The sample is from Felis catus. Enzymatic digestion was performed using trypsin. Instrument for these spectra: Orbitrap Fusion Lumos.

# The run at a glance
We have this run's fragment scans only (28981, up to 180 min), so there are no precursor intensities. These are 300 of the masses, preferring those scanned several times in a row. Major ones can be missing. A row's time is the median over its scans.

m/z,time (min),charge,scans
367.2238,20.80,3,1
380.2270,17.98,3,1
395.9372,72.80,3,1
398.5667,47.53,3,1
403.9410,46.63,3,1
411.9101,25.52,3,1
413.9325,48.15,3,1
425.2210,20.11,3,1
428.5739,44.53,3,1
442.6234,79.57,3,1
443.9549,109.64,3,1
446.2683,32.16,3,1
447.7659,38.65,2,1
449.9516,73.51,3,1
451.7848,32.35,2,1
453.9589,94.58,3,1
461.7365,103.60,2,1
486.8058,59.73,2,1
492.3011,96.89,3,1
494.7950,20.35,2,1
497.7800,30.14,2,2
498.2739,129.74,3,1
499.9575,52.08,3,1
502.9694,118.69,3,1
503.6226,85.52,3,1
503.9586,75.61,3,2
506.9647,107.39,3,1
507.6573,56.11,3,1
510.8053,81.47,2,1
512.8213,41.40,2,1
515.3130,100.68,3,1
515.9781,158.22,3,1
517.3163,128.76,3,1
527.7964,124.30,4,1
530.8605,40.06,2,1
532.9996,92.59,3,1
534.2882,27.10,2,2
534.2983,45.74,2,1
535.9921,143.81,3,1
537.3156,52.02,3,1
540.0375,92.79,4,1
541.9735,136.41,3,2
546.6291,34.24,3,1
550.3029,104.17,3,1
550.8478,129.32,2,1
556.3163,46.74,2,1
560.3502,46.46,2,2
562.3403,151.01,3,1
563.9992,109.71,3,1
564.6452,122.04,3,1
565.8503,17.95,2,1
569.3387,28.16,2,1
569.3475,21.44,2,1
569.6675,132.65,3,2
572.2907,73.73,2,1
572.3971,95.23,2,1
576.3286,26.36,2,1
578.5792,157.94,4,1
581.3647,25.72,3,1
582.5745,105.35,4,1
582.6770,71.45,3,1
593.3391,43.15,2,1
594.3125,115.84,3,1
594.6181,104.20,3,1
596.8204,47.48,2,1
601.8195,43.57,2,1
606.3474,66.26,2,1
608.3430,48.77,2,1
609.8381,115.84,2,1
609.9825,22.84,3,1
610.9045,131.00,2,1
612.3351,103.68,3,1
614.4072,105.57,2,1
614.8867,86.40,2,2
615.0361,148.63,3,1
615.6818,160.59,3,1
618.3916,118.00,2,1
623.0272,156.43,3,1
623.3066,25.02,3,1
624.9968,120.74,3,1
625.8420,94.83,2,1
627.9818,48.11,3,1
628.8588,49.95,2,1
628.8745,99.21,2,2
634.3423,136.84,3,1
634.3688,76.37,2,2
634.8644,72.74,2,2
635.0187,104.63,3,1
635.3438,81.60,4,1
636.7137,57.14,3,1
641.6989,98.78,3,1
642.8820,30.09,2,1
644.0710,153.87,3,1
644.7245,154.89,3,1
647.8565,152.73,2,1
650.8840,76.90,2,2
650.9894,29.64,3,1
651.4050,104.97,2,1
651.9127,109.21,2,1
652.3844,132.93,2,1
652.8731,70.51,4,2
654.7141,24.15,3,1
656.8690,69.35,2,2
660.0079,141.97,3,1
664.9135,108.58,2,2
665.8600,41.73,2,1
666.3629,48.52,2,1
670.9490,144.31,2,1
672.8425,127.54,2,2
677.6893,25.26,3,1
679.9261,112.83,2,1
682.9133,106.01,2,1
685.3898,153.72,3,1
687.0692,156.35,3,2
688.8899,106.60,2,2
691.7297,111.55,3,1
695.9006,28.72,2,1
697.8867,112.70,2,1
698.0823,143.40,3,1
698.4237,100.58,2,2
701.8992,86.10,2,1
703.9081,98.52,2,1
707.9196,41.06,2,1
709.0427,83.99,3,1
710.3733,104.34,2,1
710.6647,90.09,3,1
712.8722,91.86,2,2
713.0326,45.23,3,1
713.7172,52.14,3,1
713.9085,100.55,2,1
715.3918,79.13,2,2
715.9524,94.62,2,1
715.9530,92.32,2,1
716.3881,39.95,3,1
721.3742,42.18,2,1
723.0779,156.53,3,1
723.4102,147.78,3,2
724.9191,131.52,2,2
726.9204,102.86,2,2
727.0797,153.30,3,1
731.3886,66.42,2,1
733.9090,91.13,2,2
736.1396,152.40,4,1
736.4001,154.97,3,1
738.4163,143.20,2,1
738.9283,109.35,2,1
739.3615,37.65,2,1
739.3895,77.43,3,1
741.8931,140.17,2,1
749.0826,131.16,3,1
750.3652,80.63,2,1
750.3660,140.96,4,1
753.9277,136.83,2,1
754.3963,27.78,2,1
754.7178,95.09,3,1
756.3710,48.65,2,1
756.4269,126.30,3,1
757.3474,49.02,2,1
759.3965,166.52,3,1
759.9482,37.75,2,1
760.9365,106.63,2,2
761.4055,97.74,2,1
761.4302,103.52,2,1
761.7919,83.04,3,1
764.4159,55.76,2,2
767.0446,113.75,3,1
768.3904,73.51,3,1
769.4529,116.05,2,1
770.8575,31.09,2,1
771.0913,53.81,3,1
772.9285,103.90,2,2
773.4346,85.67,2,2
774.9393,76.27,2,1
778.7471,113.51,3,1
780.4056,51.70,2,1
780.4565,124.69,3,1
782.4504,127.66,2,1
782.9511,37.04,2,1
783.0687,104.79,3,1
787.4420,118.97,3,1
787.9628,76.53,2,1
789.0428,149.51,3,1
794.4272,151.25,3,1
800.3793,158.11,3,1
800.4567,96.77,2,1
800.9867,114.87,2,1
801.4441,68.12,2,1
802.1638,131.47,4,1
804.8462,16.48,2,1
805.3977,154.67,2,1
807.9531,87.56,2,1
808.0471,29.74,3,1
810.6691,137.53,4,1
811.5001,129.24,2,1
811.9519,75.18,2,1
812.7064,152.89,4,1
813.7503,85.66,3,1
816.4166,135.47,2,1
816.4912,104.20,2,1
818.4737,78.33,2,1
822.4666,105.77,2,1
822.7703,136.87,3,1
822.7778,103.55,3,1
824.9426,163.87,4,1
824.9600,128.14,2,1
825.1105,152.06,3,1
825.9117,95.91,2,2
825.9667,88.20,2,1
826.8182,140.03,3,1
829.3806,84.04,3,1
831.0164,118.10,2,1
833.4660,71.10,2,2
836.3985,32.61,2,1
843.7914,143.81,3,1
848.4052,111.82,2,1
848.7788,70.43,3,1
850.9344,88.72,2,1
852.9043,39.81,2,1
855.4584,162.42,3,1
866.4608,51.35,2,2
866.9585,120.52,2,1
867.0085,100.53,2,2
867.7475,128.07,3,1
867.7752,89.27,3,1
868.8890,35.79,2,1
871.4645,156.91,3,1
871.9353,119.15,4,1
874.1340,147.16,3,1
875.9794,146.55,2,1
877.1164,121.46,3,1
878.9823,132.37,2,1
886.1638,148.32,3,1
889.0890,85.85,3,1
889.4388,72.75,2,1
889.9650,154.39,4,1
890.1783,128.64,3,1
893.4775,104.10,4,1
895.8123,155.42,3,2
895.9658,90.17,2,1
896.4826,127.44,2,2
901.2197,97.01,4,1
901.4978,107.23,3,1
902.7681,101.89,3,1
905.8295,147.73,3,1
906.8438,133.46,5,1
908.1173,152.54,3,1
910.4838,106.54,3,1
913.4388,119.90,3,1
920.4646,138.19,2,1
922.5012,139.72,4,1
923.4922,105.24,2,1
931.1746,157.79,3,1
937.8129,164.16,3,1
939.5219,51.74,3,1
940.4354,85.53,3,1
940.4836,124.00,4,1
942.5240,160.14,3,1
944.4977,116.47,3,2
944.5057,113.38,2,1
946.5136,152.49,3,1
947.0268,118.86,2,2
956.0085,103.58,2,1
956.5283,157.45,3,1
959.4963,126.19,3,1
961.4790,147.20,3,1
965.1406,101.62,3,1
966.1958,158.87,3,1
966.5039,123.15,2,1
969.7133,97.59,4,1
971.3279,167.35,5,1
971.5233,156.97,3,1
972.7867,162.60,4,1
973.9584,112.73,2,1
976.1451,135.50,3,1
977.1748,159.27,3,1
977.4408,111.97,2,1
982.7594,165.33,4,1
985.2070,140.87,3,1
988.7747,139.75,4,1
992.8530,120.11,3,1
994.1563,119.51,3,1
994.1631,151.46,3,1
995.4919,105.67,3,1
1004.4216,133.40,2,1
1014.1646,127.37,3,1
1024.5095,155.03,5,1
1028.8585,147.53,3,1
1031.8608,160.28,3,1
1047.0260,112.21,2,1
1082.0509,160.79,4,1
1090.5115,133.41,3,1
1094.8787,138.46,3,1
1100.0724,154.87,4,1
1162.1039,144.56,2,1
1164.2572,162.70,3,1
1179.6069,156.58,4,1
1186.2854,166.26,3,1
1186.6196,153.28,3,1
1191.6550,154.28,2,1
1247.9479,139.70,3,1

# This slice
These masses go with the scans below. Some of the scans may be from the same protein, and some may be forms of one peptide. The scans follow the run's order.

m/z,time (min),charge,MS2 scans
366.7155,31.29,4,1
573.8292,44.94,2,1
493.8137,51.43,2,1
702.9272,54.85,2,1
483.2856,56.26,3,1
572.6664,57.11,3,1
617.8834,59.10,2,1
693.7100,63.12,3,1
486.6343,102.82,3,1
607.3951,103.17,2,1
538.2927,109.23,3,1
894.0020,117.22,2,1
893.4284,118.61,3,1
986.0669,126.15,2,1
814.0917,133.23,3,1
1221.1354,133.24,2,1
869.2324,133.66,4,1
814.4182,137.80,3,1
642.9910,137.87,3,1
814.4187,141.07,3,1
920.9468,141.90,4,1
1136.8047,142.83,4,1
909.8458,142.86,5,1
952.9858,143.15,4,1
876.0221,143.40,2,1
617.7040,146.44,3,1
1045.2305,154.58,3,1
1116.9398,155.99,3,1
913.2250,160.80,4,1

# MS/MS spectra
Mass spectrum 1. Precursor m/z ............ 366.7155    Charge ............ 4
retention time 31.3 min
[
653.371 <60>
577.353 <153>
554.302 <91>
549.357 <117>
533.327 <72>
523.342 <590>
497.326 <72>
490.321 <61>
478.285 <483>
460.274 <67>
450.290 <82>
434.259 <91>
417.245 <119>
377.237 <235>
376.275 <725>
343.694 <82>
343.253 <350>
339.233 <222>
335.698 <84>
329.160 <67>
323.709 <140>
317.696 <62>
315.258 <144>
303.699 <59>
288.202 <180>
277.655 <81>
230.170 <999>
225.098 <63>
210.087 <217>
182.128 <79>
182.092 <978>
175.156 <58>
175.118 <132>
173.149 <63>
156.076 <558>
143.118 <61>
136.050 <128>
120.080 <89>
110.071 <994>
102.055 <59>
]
Call: (+229.16)-IM(+15.99)AHLVHELR - 98%
Ion assignments:
mz,ion
102.06,immonium E
110.07,immonium H
175.12,y1
230.17,tag ion
277.66,y4^2+
288.20,y2
315.26,a1
343.25,b1
417.25,y3
497.33,b3-CH4SO
533.33,a3
554.30,y4
653.37,y5

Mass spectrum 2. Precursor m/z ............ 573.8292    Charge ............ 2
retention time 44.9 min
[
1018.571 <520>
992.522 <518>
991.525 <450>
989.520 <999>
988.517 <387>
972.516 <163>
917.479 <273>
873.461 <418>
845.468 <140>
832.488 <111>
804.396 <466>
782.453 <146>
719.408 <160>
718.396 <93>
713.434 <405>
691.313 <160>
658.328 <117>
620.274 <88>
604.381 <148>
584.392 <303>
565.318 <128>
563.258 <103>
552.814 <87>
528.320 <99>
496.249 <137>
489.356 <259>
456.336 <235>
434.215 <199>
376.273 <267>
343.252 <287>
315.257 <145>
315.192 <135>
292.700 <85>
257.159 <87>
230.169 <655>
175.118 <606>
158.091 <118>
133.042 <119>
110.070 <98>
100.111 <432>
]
Call: (+229.16)-LLQEC(+57.02)VR - 99%
Ion assignments:
mz,ion
133.04,immonium C(cam)
158.09,y1-NH3
175.12,y1
230.17,tag ion
257.16,y2-NH3
315.26,a1
343.25,b1
434.22,y3
456.34,b2
563.26,y4
584.39,b3
691.31,y5
713.43,b4
804.40,y6
845.47,a5
873.46,b5

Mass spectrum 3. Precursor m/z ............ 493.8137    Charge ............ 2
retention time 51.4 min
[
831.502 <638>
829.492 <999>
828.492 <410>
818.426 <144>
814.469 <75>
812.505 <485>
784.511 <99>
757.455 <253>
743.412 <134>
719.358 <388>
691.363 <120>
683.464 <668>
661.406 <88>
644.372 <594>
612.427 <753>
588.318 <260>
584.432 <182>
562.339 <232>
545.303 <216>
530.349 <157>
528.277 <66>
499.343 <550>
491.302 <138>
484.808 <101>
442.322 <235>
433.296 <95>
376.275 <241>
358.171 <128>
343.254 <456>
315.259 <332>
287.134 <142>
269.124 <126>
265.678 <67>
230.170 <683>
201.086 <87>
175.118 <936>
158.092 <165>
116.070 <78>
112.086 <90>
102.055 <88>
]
Call: (+229.16)-IVGLAER - 99%
Ion assignments:
mz,ion
102.06,immonium E
112.09,immonium R-NH3
158.09,y1-NH3
175.12,y1
201.09,internal AE
230.17,tag ion
287.13,y2-NH3
315.26,a1
343.25,b1
358.17,y3-NH3
442.32,b2
484.81,parent-H2O^2+
499.34,b3
528.28,y5-NH3
545.30,y5
584.43,a4
612.43,b4
644.37,y6
683.46,b5
784.51,a6
812.51,b6

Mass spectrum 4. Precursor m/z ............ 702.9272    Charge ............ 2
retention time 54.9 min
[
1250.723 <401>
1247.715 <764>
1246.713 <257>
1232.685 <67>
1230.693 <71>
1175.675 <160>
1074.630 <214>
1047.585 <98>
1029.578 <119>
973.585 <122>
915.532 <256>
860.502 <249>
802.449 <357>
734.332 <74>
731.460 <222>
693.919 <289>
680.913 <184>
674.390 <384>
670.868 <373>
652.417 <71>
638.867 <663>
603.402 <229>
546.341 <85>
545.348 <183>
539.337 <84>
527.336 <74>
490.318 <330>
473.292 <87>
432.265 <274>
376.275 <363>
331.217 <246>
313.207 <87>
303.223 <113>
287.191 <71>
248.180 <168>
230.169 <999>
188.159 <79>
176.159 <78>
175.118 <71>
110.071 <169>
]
Call: (+229.16)-TTLEQLNK(+229.16) - 99%
Ion assignments:
mz,ion
230.17,tag ion
303.22,a1
331.22,b1
376.28,y1
432.27,b2
473.29,y2-NH3
490.32,y2
527.34,b3-H2O
545.35,b3
603.40,y3
674.39,b4
693.92,parent-H2O^2+
731.46,y4
802.45,b5
860.50,y5
915.53,b6
973.59,y6
1029.58,b7
1074.63,y7

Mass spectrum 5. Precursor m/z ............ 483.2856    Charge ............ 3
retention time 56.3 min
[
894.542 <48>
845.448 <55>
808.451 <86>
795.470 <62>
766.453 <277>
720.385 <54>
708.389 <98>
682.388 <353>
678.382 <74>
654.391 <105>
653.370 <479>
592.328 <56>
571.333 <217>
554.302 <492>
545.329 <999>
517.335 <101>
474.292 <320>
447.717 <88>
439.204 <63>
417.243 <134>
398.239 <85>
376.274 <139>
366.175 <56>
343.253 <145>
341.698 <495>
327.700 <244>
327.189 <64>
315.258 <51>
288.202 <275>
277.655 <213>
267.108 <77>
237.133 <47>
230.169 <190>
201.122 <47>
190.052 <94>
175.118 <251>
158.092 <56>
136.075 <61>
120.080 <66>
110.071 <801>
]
Relative to scan 1, the neutral mass is about 16.00 Da lighter. The peaks in common include that scan's b1, y1, y2, y3, y4, y4^2+ and y5.
Call: (+229.16)-IMAHLVHELR - 99%
Ion assignments:
mz,ion
110.07,immonium H
158.09,y1-NH3
175.12,y1
230.17,tag ion
237.13,internal VH
267.11,internal HE
277.66,y4^2+
288.20,y2
315.26,a1
327.19,y5^2+
341.70,b4^2+
343.25,b1
366.18,internal VHE
398.24,b5^2+
417.24,y3
474.29,b2
517.34,a3
545.33,b3
554.30,y4
653.37,y5
654.39,a4
682.39,b4
766.45,y6
795.47,b5
894.54,b6

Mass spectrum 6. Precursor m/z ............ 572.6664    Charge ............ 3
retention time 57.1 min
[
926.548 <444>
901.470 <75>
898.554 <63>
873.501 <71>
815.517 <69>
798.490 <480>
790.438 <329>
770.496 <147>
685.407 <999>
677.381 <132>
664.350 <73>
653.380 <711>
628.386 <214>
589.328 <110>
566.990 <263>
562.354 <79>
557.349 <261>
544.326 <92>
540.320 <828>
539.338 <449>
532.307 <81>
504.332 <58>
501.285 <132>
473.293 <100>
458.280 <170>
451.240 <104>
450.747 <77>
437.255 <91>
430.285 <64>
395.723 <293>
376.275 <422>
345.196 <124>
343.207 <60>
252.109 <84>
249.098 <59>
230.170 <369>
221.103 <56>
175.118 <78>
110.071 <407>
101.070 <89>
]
Call: (+229.16)-DIVAGIQHNYK(+229.16) - 99%
Ion assignments:
mz,ion
101.07,immonium Q
110.07,immonium H
230.17,tag ion
252.11,internal HN
345.20,b1
376.28,y1
395.72,y4^2+
430.29,a2
451.24,y5-NH3^2+
458.28,b2
532.31,b8^2+
539.34,y2
557.35,b3
566.99,parent-NH3^3+
589.33,b9^2+
628.39,b4
653.38,y3
685.41,b5
770.50,a6
790.44,y4
798.49,b6
898.55,a7
901.47,y5-NH3
926.55,b7

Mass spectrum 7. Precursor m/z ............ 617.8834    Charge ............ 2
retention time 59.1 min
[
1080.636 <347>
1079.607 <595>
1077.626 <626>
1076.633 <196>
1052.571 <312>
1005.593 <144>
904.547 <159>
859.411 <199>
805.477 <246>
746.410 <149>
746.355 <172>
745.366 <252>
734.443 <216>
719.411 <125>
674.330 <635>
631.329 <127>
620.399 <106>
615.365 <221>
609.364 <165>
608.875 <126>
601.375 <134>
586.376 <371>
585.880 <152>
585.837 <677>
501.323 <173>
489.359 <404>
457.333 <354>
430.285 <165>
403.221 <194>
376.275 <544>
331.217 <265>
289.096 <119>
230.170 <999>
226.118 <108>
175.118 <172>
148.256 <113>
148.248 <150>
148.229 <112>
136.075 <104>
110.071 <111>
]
Call: (+229.16)-TVANMIK(+229.16) - 99%
Ion assignments:
mz,ion
230.17,tag ion
331.22,b1
376.28,y1
430.29,b2
489.36,y2
501.32,b3
608.88,parent-H2O^2+
609.36,parent-NH3^2+
615.37,b4
620.40,y3
734.44,y4
746.41,b5
805.48,y5
904.55,y6

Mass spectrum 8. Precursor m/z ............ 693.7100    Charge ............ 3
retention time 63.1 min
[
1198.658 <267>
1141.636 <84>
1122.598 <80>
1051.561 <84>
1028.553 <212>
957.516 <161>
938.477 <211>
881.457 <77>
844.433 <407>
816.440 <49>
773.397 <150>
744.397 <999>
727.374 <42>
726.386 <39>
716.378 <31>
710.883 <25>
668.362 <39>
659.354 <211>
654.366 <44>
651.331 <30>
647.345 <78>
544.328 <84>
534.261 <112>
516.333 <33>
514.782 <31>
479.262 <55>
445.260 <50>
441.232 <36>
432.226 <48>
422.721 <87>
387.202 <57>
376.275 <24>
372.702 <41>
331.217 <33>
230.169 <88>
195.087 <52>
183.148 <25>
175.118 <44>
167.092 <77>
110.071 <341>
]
Call: (+229.16)-TNVN(+0.98)GGAIALGHPLGGSGTR - 99%
Ion assignments:
mz,ion
110.07,immonium H
167.09,internal GH-CO
175.12,y1
195.09,internal GH
230.17,tag ion
331.22,b1
372.70,y8^2+
432.23,y9-H2O^2+
441.23,y9^2+
445.26,b2
516.33,a3
534.26,y6
544.33,b3
647.35,y7
659.35,b4
668.36,b12^2+
710.88,y16^2+
716.38,b5
726.39,y8-H2O
727.37,y8-NH3
744.40,y8
773.40,b6
816.44,a7
844.43,b7
881.46,y9
938.48,y10
957.52,b8
1028.55,b9
1051.56,y11
1122.60,y12
1141.64,b10
1198.66,b11

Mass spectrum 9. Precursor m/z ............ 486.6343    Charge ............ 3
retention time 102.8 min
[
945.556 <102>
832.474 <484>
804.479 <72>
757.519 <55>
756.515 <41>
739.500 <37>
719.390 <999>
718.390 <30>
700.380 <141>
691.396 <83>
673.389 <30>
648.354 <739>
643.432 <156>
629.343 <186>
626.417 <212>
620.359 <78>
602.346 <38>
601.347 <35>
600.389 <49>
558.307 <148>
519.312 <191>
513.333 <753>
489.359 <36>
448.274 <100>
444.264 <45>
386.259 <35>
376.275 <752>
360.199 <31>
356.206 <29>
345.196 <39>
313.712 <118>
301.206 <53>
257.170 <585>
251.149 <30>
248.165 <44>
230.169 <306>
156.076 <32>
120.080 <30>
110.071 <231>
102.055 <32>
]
Call: (+229.16)-AFAEALLHK(+229.16) - 99%
Ion assignments:
mz,ion
102.06,immonium E
110.07,immonium H
120.08,immonium F
230.17,tag ion
251.15,internal LH
257.17,y2^2+
301.21,b1
313.71,y3^2+
376.28,y1
448.27,b2
513.33,y2
519.31,b3
620.36,a4
626.42,y3
648.35,b4
691.40,a5
719.39,b5
739.50,y4
804.48,a6
832.47,b6
945.56,b7

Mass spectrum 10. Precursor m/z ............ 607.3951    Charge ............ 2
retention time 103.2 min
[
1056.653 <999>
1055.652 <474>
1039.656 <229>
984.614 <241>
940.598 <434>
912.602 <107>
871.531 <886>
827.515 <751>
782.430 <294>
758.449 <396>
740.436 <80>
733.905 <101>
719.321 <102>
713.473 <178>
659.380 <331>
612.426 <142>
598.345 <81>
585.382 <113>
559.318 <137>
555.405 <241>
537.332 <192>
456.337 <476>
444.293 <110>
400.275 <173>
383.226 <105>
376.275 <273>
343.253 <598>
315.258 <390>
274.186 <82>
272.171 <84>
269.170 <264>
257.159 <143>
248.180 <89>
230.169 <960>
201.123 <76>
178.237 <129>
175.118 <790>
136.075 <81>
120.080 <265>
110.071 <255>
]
Call: (+229.16)-ILVGTNLVR - 99%
Ion assignments:
mz,ion
175.12,y1
230.17,tag ion
257.16,y2-NH3
274.19,y2
315.26,a1
343.25,b1
456.34,b2
555.41,b3
612.43,b4
659.38,y6
713.47,b5
740.44,y7-H2O
758.45,y7
827.52,b6
871.53,y8
912.60,a7
940.60,b7
1039.66,b8

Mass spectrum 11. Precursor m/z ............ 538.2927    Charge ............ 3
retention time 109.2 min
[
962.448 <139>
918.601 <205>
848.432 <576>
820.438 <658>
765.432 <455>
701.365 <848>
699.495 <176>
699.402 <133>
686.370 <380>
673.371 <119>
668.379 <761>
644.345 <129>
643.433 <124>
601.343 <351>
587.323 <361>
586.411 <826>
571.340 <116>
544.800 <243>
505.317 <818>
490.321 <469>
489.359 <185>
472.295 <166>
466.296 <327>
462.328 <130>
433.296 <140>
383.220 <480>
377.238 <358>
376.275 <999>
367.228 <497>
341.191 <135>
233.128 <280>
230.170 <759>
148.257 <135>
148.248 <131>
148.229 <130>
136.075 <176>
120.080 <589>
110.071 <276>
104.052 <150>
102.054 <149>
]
Call: (+229.16)-LEN(+0.98)GGFPYEK(+229.16) - 99%
Ion assignments:
mz,ion
102.05,immonium E
120.08,immonium F
136.08,immonium Y
230.17,tag ion
376.28,y1
383.22,y4^2+
472.30,b2
505.32,y2
587.32,b3
644.35,b4
668.38,y3
673.37,a5
701.37,b5
765.43,y4
820.44,a6
848.43,b6

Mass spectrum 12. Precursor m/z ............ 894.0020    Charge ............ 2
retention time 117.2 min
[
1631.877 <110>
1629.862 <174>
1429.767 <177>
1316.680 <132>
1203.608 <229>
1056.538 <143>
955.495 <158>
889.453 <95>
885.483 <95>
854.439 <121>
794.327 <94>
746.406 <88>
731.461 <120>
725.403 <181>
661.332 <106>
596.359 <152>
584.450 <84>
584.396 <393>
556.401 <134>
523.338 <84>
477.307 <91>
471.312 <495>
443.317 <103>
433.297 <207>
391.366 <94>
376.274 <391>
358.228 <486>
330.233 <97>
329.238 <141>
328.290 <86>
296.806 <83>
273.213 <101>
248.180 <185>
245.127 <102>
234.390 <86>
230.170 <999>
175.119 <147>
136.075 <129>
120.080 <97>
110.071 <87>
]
Call: (+229.16)-QLIFTTEEYGK(+229.16) - 99%
Ion assignments:
mz,ion
120.08,immonium F
136.08,immonium Y
230.17,tag ion
330.23,a1
358.23,b1
376.27,y1
433.30,y2
443.32,a2
471.31,b2
556.40,a3
584.40,b3
596.36,y3
725.40,y4
731.46,b4
854.44,y5
885.48,parent-NH3^2+
955.50,y6
1056.54,y7
1203.61,y8
1316.68,y9
1429.77,y10

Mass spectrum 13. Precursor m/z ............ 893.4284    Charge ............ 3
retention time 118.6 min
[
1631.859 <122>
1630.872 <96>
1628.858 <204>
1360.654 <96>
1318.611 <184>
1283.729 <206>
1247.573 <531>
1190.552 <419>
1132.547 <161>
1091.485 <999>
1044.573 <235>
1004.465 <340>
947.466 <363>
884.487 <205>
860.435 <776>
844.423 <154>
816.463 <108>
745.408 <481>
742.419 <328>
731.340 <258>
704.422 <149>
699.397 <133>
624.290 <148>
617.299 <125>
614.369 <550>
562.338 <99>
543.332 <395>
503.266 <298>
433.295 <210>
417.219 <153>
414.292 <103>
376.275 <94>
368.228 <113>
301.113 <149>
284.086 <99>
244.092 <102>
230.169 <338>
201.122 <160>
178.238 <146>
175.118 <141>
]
Call: (+229.16)-LAEAMDSGQDLQVSC(+57.02)LNAEQNR - 99%
Ion assignments:
mz,ion
175.12,y1
230.17,tag ion
244.09,internal QD
301.11,internal GQD
414.29,b2
417.22,y3
543.33,b3
614.37,b4
617.30,y5
731.34,y6
745.41,b5
844.42,y7
860.44,b6
947.47,b7
1091.49,y9
1132.55,b9
1190.55,y10
1247.57,b10
1318.61,y11
1360.65,b11

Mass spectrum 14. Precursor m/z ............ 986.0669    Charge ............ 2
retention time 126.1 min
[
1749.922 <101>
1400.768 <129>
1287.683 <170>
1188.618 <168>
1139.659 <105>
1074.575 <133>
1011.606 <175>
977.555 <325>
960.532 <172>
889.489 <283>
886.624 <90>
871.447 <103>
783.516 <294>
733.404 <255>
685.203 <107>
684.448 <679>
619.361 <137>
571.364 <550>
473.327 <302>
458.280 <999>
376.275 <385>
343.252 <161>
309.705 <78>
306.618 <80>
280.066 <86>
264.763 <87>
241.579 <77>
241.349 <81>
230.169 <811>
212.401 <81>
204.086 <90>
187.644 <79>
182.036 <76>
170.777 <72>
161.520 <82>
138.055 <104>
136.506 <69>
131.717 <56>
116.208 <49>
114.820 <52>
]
Call: (+229.16)-LDILVNNAGVNNEK(+229.16) - 99%
Ion assignments:
mz,ion
230.17,tag ion
343.25,b1
376.28,y1
458.28,b2
571.36,b3
619.36,y3
684.45,b4
733.40,y4
783.52,b5
889.49,y6
960.53,y7
977.56,parent-NH3^2+
1011.61,b7
1074.58,y8
1139.66,b9
1188.62,y9
1287.68,y10
1400.77,y11

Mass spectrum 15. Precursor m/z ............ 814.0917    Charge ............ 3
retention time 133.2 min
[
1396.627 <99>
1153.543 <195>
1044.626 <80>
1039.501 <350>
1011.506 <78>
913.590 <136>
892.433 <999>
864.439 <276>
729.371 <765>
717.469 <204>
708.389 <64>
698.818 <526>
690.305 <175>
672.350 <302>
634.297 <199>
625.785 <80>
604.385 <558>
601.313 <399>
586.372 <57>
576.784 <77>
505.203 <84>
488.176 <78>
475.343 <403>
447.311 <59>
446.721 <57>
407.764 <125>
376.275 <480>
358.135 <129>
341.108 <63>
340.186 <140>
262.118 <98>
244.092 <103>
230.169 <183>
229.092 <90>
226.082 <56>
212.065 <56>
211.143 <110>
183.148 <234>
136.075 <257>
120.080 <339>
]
Call: (+229.16)-AANDAGYFNNEMVPIEVK(+229.16) - 99%
Ion assignments:
mz,ion
120.08,immonium F
136.08,immonium Y
183.15,internal PI-CO
211.14,internal PI
226.08,internal NE-H2O
229.09,internal NN
230.17,tag ion
244.09,internal NE
262.12,internal FN
340.19,internal PIE
358.14,internal NNE
376.28,y1
407.76,y5^2+
475.34,y2
505.20,internal FNNE
586.37,y3-H2O
601.31,b4
604.39,y3
672.35,b5
717.47,y4
729.37,b6
864.44,a7
892.43,b7
913.59,y6
1011.51,a8
1039.50,b8
1044.63,y7
1153.54,b9
1396.63,b11

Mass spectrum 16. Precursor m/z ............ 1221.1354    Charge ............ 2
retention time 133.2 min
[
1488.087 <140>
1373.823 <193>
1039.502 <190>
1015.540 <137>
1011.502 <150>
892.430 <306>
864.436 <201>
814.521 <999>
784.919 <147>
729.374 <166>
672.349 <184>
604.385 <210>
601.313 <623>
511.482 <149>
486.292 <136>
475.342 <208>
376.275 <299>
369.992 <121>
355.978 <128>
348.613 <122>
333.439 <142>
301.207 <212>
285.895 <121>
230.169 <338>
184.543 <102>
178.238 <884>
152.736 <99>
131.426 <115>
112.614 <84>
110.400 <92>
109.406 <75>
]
Call: (+229.16)-AANDAGYFNNEMVPIEVK(+229.16) isolated at M+1 - 99%
Ion assignments:
mz,ion
230.17,tag ion
301.21,b1
376.28,y1
475.34,y2
601.31,b4
604.39,y3
672.35,b5
729.37,b6
814.52,y5
864.44,a7
892.43,b7
1011.50,a8
1039.50,b8

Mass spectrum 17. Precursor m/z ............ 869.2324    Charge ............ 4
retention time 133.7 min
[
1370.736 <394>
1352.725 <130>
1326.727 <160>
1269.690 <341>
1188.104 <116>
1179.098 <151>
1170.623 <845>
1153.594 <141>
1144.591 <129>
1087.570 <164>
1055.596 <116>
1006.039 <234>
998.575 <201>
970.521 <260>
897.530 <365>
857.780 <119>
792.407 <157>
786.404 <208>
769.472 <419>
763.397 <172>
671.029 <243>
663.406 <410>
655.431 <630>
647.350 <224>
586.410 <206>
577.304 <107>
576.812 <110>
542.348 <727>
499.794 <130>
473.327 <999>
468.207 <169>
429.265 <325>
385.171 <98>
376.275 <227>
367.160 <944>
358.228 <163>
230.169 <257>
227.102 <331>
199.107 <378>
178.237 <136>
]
Call: (+229.16)-IQFHNVK(+229.16)PEC(+57.02)LDAYNSLTEAVLPK(+229.16) - 90%
Ion assignments:
mz,ion
230.17,tag ion
376.28,y1
473.33,y2
586.41,y3
647.35,b12^3+
663.41,b7^2+
671.03,b13^3+
763.40,b15^3+
792.41,b16^3+
970.52,b12^2+
1006.04,b13^2+
1087.57,b14^2+
1144.59,b15^2+
1179.10,b16-H2O^2+
1188.10,b16^2+

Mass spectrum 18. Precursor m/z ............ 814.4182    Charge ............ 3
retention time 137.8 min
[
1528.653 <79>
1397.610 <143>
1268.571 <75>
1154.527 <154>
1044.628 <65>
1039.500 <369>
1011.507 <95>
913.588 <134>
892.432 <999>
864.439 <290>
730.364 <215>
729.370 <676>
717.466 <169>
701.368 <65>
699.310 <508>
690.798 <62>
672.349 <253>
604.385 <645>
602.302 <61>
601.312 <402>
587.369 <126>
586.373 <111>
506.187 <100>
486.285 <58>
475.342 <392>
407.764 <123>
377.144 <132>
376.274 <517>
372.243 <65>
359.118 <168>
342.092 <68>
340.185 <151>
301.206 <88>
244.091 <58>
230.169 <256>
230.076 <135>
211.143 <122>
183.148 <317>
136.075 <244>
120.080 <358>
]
Against scan 15, the neutral mass is about 0.98 Da heavier. Recurring here: scan 15's b8, y1, y2, y3, y4, y5^2+, y6 and y7. Moved by the same mass: scan 15's b9 to 1154.53, b11 to 1397.61.
Call: (+229.16)-AANDAGYFN(+0.98)NEMVPIEVK(+229.16) - 95%
Ion assignments:
mz,ion
120.08,immonium F
136.08,immonium Y
183.15,internal PI-CO
211.14,internal PI
230.08,internal ND
230.17,tag ion
244.09,internal NE
301.21,b1
340.19,internal PIE
359.12,internal N(+0.98)NE
372.24,b2
376.27,y1
377.14,internal FN(+0.98)N
407.76,y5^2+
475.34,y2
486.29,b3
506.19,internal FN(+0.98)NE
586.37,y3-H2O
601.31,b4
604.39,y3
672.35,b5
717.47,y4
729.37,b6
864.44,a7
892.43,b7
913.59,y6
1011.51,a8
1039.50,b8
1044.63,y7
1154.53,b9
1268.57,b10
1397.61,b11
1528.65,b12

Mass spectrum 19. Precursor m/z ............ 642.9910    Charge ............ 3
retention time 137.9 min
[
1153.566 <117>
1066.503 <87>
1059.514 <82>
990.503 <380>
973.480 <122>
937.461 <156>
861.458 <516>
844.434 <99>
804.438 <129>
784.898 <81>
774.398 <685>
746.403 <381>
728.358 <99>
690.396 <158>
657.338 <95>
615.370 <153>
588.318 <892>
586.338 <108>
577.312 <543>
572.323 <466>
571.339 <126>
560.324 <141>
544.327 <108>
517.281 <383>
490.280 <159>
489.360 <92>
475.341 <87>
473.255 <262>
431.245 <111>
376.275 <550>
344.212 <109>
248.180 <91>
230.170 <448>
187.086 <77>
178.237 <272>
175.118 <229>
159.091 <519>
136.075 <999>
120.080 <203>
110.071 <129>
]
Call: (+229.16)-TGEAWYEGNLSAMLR - 99%
Ion assignments:
mz,ion
136.08,immonium Y
159.09,immonium W
175.12,y1
230.17,tag ion
473.26,y4-NH3
490.28,y4
517.28,b3
560.32,a4
577.31,y5
588.32,b4
690.40,y6
746.40,a5
774.40,b5
804.44,y7
844.43,y8-NH3
861.46,y8
937.46,b6
973.48,y9-NH3
990.50,y9
1066.50,b7
1153.57,y10

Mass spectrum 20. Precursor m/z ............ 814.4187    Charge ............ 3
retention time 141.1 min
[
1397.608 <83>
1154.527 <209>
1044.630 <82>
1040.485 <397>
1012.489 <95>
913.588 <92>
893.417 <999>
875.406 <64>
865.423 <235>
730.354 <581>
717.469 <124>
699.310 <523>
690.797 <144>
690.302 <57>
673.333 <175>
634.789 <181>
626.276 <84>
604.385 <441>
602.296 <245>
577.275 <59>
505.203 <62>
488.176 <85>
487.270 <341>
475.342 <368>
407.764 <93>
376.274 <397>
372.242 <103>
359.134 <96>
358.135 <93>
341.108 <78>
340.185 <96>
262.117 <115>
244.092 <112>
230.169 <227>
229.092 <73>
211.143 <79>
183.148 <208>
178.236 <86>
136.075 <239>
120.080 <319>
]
The same precursor as scan 18, but 3 min later. A modification may sit on another residue here, which would move the fragments between the two sites. Recurring here: that scan's b11, y1, y2, y3, y4, y5^2+, y6 and y7.
Call: (+229.16)-AAN(+0.98)DAGYFNNEMVPIEVK(+229.16) - 99%
Ion assignments:
mz,ion
120.08,immonium F
136.08,immonium Y
183.15,internal PI-CO
211.14,internal PI
229.09,internal NN
230.17,tag ion
244.09,internal NE
262.12,internal FN
340.19,internal PIE
358.14,internal NNE
372.24,b2
376.27,y1
407.76,y5^2+
475.34,y2
487.27,b3
505.20,internal FNNE
602.30,b4
604.39,y3
673.33,b5
717.47,y4
730.35,b6
865.42,a7
875.41,b7-H2O
893.42,b7
913.59,y6
1012.49,a8
1040.49,b8
1044.63,y7
1154.53,b9
1397.61,b11

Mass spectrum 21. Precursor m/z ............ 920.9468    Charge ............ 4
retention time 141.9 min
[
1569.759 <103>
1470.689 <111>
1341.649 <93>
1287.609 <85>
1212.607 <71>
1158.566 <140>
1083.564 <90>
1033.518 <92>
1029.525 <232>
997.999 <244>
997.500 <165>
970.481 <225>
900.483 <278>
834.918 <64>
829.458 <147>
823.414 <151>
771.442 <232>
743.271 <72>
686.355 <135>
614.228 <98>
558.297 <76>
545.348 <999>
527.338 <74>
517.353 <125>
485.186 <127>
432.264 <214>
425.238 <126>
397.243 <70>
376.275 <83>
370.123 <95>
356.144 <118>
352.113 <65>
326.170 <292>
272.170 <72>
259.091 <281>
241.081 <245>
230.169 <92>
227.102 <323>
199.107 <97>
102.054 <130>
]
Call: (+229.16)-TTIPEEEEEEEAAPEVVVEEEIFHQQGTPR - 99%
Ion assignments:
mz,ion
102.05,immonium E
199.11,internal TP
227.10,internal PE
230.17,tag ion
241.08,internal EE-H2O
259.09,internal EE
272.17,y2
326.17,internal PEV
356.14,internal PEE
425.24,internal PEVV
432.26,b2
485.19,internal PEEE
517.35,a3
527.34,b3-H2O
545.35,b3
558.30,y5
614.23,internal PEEEE
686.36,y6
743.27,internal PEEEEE
771.44,b5
823.41,y7
834.92,y14^2+
900.48,b6
970.48,y8
997.50,y17^2+
998.00,y17^2+ isotope
1029.53,b7
1083.56,y9
1158.57,b8
1212.61,y10
1287.61,b9
1341.65,y11
1470.69,y12
1569.76,y13

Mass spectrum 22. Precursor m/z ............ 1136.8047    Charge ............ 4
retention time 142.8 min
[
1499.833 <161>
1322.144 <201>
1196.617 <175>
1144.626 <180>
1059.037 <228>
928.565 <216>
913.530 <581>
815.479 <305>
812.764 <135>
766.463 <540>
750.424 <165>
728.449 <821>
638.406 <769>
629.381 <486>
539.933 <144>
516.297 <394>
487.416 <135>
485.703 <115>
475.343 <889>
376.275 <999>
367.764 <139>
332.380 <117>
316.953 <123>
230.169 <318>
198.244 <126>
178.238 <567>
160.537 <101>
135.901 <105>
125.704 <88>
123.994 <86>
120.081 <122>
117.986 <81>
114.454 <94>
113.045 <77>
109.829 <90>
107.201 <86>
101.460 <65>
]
Call: (+229.16)-TGQLVSLSEQNLVDC(+57.02)SRPQGNEGC(+57.02)NGGLMDNAFQYVK(+229.16) - 90%
Ion assignments:
mz,ion
120.08,immonium F
230.17,tag ion
376.28,y1
475.34,y2
516.30,b3
629.38,b4
638.41,y3
728.45,b5
766.46,y4
815.48,b6
913.53,y5
928.57,b7
1059.04,b17^2+
1196.62,y8-NH3
1499.83,b12

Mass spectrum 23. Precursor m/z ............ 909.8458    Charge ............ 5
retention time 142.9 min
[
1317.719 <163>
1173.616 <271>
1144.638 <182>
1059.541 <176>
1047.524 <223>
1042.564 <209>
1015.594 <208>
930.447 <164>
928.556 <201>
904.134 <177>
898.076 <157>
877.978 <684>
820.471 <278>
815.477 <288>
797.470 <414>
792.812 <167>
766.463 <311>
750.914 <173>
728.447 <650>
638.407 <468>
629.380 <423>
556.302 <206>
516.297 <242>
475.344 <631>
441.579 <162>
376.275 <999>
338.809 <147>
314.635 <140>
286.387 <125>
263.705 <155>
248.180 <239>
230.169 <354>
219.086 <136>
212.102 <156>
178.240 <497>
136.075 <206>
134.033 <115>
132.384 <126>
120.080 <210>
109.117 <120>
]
Call: (+229.16)-TGQLVSLSEQNLVDC(+57.02)SRPQGNEGC(+57.02)NGGLMDNAFQYVK(+229.16) isolated at M+1 - 70%; (+229.16)-TGQLVSLSEQN(+0.98)LVDC(+57.02)SRPQGNEGC(+57.02)NGGLMDNAFQYVK(+229.16) - 5%; (+229.16)-TGQLVSLSEQNLVDC(+57.02)SRPQGNEGC(+57.02)N(+0.98)GGLMDNAFQYVK(+229.16) - 5%
Deamidation and a 13C precursor both add about 1 Da.
Ion assignments for the first candidate:
mz,ion
120.08,immonium F
136.08,immonium Y
230.17,tag ion
376.28,y1
475.34,y2
516.30,b3
629.38,b4
638.41,y3
728.45,b5
766.46,y4
797.47,b6-H2O
815.48,b6
928.56,b7
1015.59,b8
1144.64,b9

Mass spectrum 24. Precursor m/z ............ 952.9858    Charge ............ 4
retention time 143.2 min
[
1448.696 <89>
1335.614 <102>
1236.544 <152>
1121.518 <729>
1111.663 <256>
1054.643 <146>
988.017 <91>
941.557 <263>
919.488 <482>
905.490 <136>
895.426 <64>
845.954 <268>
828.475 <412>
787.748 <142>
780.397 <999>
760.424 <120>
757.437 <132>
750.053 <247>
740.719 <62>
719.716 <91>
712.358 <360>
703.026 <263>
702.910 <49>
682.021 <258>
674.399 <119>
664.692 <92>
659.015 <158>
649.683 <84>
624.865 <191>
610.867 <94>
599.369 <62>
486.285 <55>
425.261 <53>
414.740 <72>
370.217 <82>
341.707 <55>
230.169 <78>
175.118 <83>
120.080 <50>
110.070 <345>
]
Call: (+229.16)-AQGLTGAILGHVGDGNFHC(+57.02)LLLVDPEDPEELHR - 99%
Ion assignments:
mz,ion
110.07,immonium H
120.08,immonium F
175.12,y1
230.17,tag ion
425.26,y3
486.29,b3
599.37,b4
624.87,b11^2+
659.02,b18^3+
674.40,b12^2+
702.91,b13^2+
712.36,b19^3+
750.05,b20^3+
757.44,b6
760.42,b14^2+
780.40,y6
787.75,b21^3+
828.48,b7
845.95,b16^2+
895.43,y7
919.49,b17^2+
941.56,b8
988.02,b18^2+
1054.64,b9
1111.66,b10
1121.52,y9
1236.54,y10
1335.61,y11
1448.70,y12

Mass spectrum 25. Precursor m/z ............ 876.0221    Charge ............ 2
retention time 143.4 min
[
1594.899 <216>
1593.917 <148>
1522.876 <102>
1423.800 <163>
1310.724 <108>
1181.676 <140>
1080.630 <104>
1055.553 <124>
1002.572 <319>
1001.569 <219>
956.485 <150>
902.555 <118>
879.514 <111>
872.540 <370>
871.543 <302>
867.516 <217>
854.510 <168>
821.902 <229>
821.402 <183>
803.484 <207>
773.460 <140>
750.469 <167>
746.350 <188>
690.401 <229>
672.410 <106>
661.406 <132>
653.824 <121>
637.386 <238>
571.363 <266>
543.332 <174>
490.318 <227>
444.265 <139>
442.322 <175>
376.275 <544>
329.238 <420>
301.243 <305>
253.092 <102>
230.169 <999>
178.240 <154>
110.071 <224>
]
Call: (+229.16)-VLETTVEIFNK(+229.16) - 99%
Ion assignments:
mz,ion
230.17,tag ion
301.24,a1
329.24,b1
376.28,y1
442.32,b2
490.32,y2
571.36,b3
637.39,y3
672.41,b4
750.47,y4
773.46,b5
854.51,b6-H2O
879.51,y5
1001.57,b7
Further peaks fit a co-eluting peptide: (+229.16)-DVVFIVGEGEDHDIPIGIDK(+229.16)/3 at m/z 875.81, with b2 444.27, b3 543.33, y4 661.41, b4 690.40, b5 803.48, y6 871.54, b6 902.56

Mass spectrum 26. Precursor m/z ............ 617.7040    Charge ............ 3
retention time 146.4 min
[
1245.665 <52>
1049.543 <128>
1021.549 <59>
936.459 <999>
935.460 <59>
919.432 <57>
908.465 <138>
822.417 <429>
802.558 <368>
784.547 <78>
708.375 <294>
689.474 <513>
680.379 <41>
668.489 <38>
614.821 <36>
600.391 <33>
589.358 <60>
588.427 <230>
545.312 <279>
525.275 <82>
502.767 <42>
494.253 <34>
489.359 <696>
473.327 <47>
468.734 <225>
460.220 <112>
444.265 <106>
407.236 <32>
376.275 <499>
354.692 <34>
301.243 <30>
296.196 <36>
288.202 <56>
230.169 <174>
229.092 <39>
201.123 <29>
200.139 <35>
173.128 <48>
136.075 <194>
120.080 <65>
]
Call: (+229.16)-VDTYNNILTVLK(+229.16) - 99%
Ion assignments:
mz,ion
136.08,immonium Y
173.13,internal TV-CO
201.12,internal TV
229.09,internal NN
230.17,tag ion
301.24,a1
376.28,y1
444.27,b2
489.36,y2
545.31,b3
588.43,y3
680.38,a4
689.47,y4
708.38,b4
784.55,y5-H2O
802.56,y5
822.42,b5
908.47,a6
919.43,b6-NH3
936.46,b6
1021.55,a7
1049.54,b7
1245.67,b9-H2O

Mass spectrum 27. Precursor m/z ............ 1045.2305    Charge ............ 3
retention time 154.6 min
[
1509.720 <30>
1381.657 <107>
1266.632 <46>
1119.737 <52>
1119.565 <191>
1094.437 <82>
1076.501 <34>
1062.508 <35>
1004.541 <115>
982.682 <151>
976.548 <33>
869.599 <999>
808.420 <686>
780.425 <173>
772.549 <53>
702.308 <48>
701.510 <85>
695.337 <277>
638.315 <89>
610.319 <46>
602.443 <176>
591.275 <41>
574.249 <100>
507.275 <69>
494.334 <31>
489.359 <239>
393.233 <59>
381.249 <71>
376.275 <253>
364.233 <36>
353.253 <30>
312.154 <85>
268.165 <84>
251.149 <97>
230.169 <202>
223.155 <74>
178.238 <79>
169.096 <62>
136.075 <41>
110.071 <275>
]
Call: (+229.16)-YNMGLPVDFDQYNDLHLPAVILK(+229.16) - 99%
Ion assignments:
mz,ion
110.07,immonium H
136.08,immonium Y
169.10,internal PA
223.16,internal LH-CO
230.17,tag ion
251.15,internal LH
268.17,internal GLP
312.15,internal PVD
364.23,internal LHL
376.28,y1
381.25,internal LPAV
393.23,b1
489.36,y2
494.33,internal PAVIL
507.28,b2
574.25,internal PVDFD
602.44,y3
610.32,a3
638.32,b3
695.34,b4
701.51,y4
702.31,internal PVDFDQ
772.55,y5
780.43,a5
808.42,b5
869.60,y6
976.55,a7
982.68,y7
1004.54,b7
1076.50,b16^2+
1119.57,b8
1119.74,y8
1266.63,b9
1381.66,b10
1509.72,b11

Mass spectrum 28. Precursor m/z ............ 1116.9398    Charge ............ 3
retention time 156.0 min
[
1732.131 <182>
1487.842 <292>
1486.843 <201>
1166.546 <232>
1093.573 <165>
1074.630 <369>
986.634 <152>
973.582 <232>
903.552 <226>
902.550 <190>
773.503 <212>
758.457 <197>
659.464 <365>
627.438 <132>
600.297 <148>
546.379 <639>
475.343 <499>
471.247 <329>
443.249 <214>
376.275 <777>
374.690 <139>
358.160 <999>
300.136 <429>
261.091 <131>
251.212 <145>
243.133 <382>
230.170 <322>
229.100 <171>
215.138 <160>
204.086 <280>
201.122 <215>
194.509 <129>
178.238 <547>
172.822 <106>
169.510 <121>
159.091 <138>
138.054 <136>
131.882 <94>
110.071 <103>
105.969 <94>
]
Call: LEDILWSGLTDQHIQLPMAITAENLAVK(+229.16) - 90%
Ion assignments:
mz,ion
110.07,immonium H
159.09,immonium W
215.14,a2
229.10,internal PM
230.17,tag ion
243.13,b2
300.14,internal PMA
358.16,b3
376.28,y1
443.25,a4
471.25,b4
475.34,y2
546.38,y3
659.46,y4
773.50,y5
902.55,y6
973.58,y7
1074.63,y8
1486.84,y12
1487.84,y12 isotope

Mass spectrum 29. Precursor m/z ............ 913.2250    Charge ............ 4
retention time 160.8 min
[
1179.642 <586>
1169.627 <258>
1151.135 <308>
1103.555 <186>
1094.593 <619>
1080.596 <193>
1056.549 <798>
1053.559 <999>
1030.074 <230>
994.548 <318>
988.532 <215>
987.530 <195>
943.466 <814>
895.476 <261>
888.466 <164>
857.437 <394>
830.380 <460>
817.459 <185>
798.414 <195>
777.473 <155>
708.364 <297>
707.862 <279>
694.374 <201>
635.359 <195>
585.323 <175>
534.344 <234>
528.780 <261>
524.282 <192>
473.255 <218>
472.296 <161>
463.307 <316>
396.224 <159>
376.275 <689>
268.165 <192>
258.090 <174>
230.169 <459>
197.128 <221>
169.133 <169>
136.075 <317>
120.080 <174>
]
Call: (+229.16)-QN(+0.98)GGEGGIIINMSSLAGLMPVAQQPVYC(+57.02)ASK(+229.16) - 85%
Ion assignments:
mz,ion
136.08,immonium Y
169.13,internal PV-CO
197.13,internal PV
230.17,tag ion
268.17,internal PVA
376.28,y1
396.22,internal PVAQ
463.31,y2
473.26,b2
524.28,internal PVAQQ
534.34,y3
694.37,y4
830.38,b7
857.44,y5
943.47,b8
1053.56,y7
1056.55,b9
1169.63,b10

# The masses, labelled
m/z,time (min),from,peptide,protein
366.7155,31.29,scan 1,(+229.16)-IM(+15.99)AHLVHELR,ACAA2
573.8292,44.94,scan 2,(+229.16)-LLQEC(+57.02)VR,SEC14L2
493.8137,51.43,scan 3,(+229.16)-IVGLAER,ACAD11
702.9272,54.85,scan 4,(+229.16)-TTLEQLNK(+229.16),ACAA2
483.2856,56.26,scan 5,(+229.16)-IMAHLVHELR,ACAA2
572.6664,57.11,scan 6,(+229.16)-DIVAGIQHNYK(+229.16),NT5DC1
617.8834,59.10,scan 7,(+229.16)-TVANMIK(+229.16),SKP1
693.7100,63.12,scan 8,(+229.16)-TNVN(+0.98)GGAIALGHPLGGSGTR,ACAA2
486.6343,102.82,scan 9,(+229.16)-AFAEALLHK(+229.16),HIBADH
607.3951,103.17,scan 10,(+229.16)-ILVGTNLVR,VPS35
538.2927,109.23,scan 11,(+229.16)-LEN(+0.98)GGFPYEK(+229.16),MIEN1
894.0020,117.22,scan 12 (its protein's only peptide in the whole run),(+229.16)-QLIFTTEEYGK(+229.16),TSNAX (rests on one peptide)
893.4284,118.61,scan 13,(+229.16)-LAEAMDSGQDLQVSC(+57.02)LNAEQNR,PRODH2
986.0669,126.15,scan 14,(+229.16)-LDILVNNAGVNNEK(+229.16),HIBADH
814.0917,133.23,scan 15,(+229.16)-AANDAGYFNNEMVPIEVK(+229.16),ACAA2
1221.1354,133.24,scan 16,(+229.16)-AANDAGYFNNEMVPIEVK(+229.16) isolated at M+1,ACAA2
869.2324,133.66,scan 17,(+229.16)-IQFHNVK(+229.16)PEC(+57.02)LDAYNSLTEAVLPK(+229.16),NIPSNAP1
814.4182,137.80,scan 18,(+229.16)-AANDAGYFN(+0.98)NEMVPIEVK(+229.16),ACAA2
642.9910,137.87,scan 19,(+229.16)-TGEAWYEGNLSAMLR,PRODH2
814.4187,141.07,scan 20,(+229.16)-AAN(+0.98)DAGYFNNEMVPIEVK(+229.16),ACAA2
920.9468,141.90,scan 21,(+229.16)-TTIPEEEEEEEAAPEVVVEEEIFHQQGTPR,LMNB1
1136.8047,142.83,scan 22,(+229.16)-TGQLVSLSEQNLVDC(+57.02)SRPQGNEGC(+57.02)NGGLMDNAFQYVK(+229.16),Cathepsin L1 (A0ABI7WP54)
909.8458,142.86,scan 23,(+229.16)-TGQLVSLSEQNLVDC(+57.02)SRPQGNEGC(+57.02)NGGLMDNAFQYVK(+229.16) isolated at M+1 (uncertain),Cathepsin L1 (A0ABI7WP54)
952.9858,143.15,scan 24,(+229.16)-AQGLTGAILGHVGDGNFHC(+57.02)LLLVDPEDPEELHR,LDHD
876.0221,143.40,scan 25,(+229.16)-VLETTVEIFNK(+229.16),VPS35
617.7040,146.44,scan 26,(+229.16)-VDTYNNILTVLK(+229.16),VPS35
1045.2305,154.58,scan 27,(+229.16)-YNMGLPVDFDQYNDLHLPAVILK(+229.16),ARHGAP1
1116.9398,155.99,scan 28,LEDILWSGLTDQHIQLPMAITAENLAVK(+229.16),ACAA2
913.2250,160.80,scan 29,(+229.16)-QN(+0.98)GGEGGIIINMSSLAGLMPVAQQPVYC(+57.02)ASK(+229.16),HIBADH

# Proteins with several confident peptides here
- Scans 1, 4, 5, 8, 15, 16, 18, 20 and 28: 5 peptides of Acetyl-CoA acyltransferase 2 (ACAA2, A0ABI7Y556). These scans cover residues 144-171, 192-209, 227-234 and 341-370 of its 397 residues.
- Scans 9, 14 and 29: 3 peptides of 15-hydroxyprostaglandin dehydrogenase [NAD(+)] (HIBADH, A0ABI7WT88). These scans cover residues 55-63, 120-133 and 160-190 of its 301 residues.
- Scans 10, 25 and 26: 3 peptides of Vacuolar protein sorting-associated protein 35 (VPS35, A0ABI7W6R7). These scans cover residues 233-241, 387-397 and 421-432 of its 811 residues.
- Scans 13 and 19: 2 peptides of Proline dehydrogenase (PRODH2, A0ABI7WY15). These scans cover residues 124-138 and 192-213 of its 461 residues.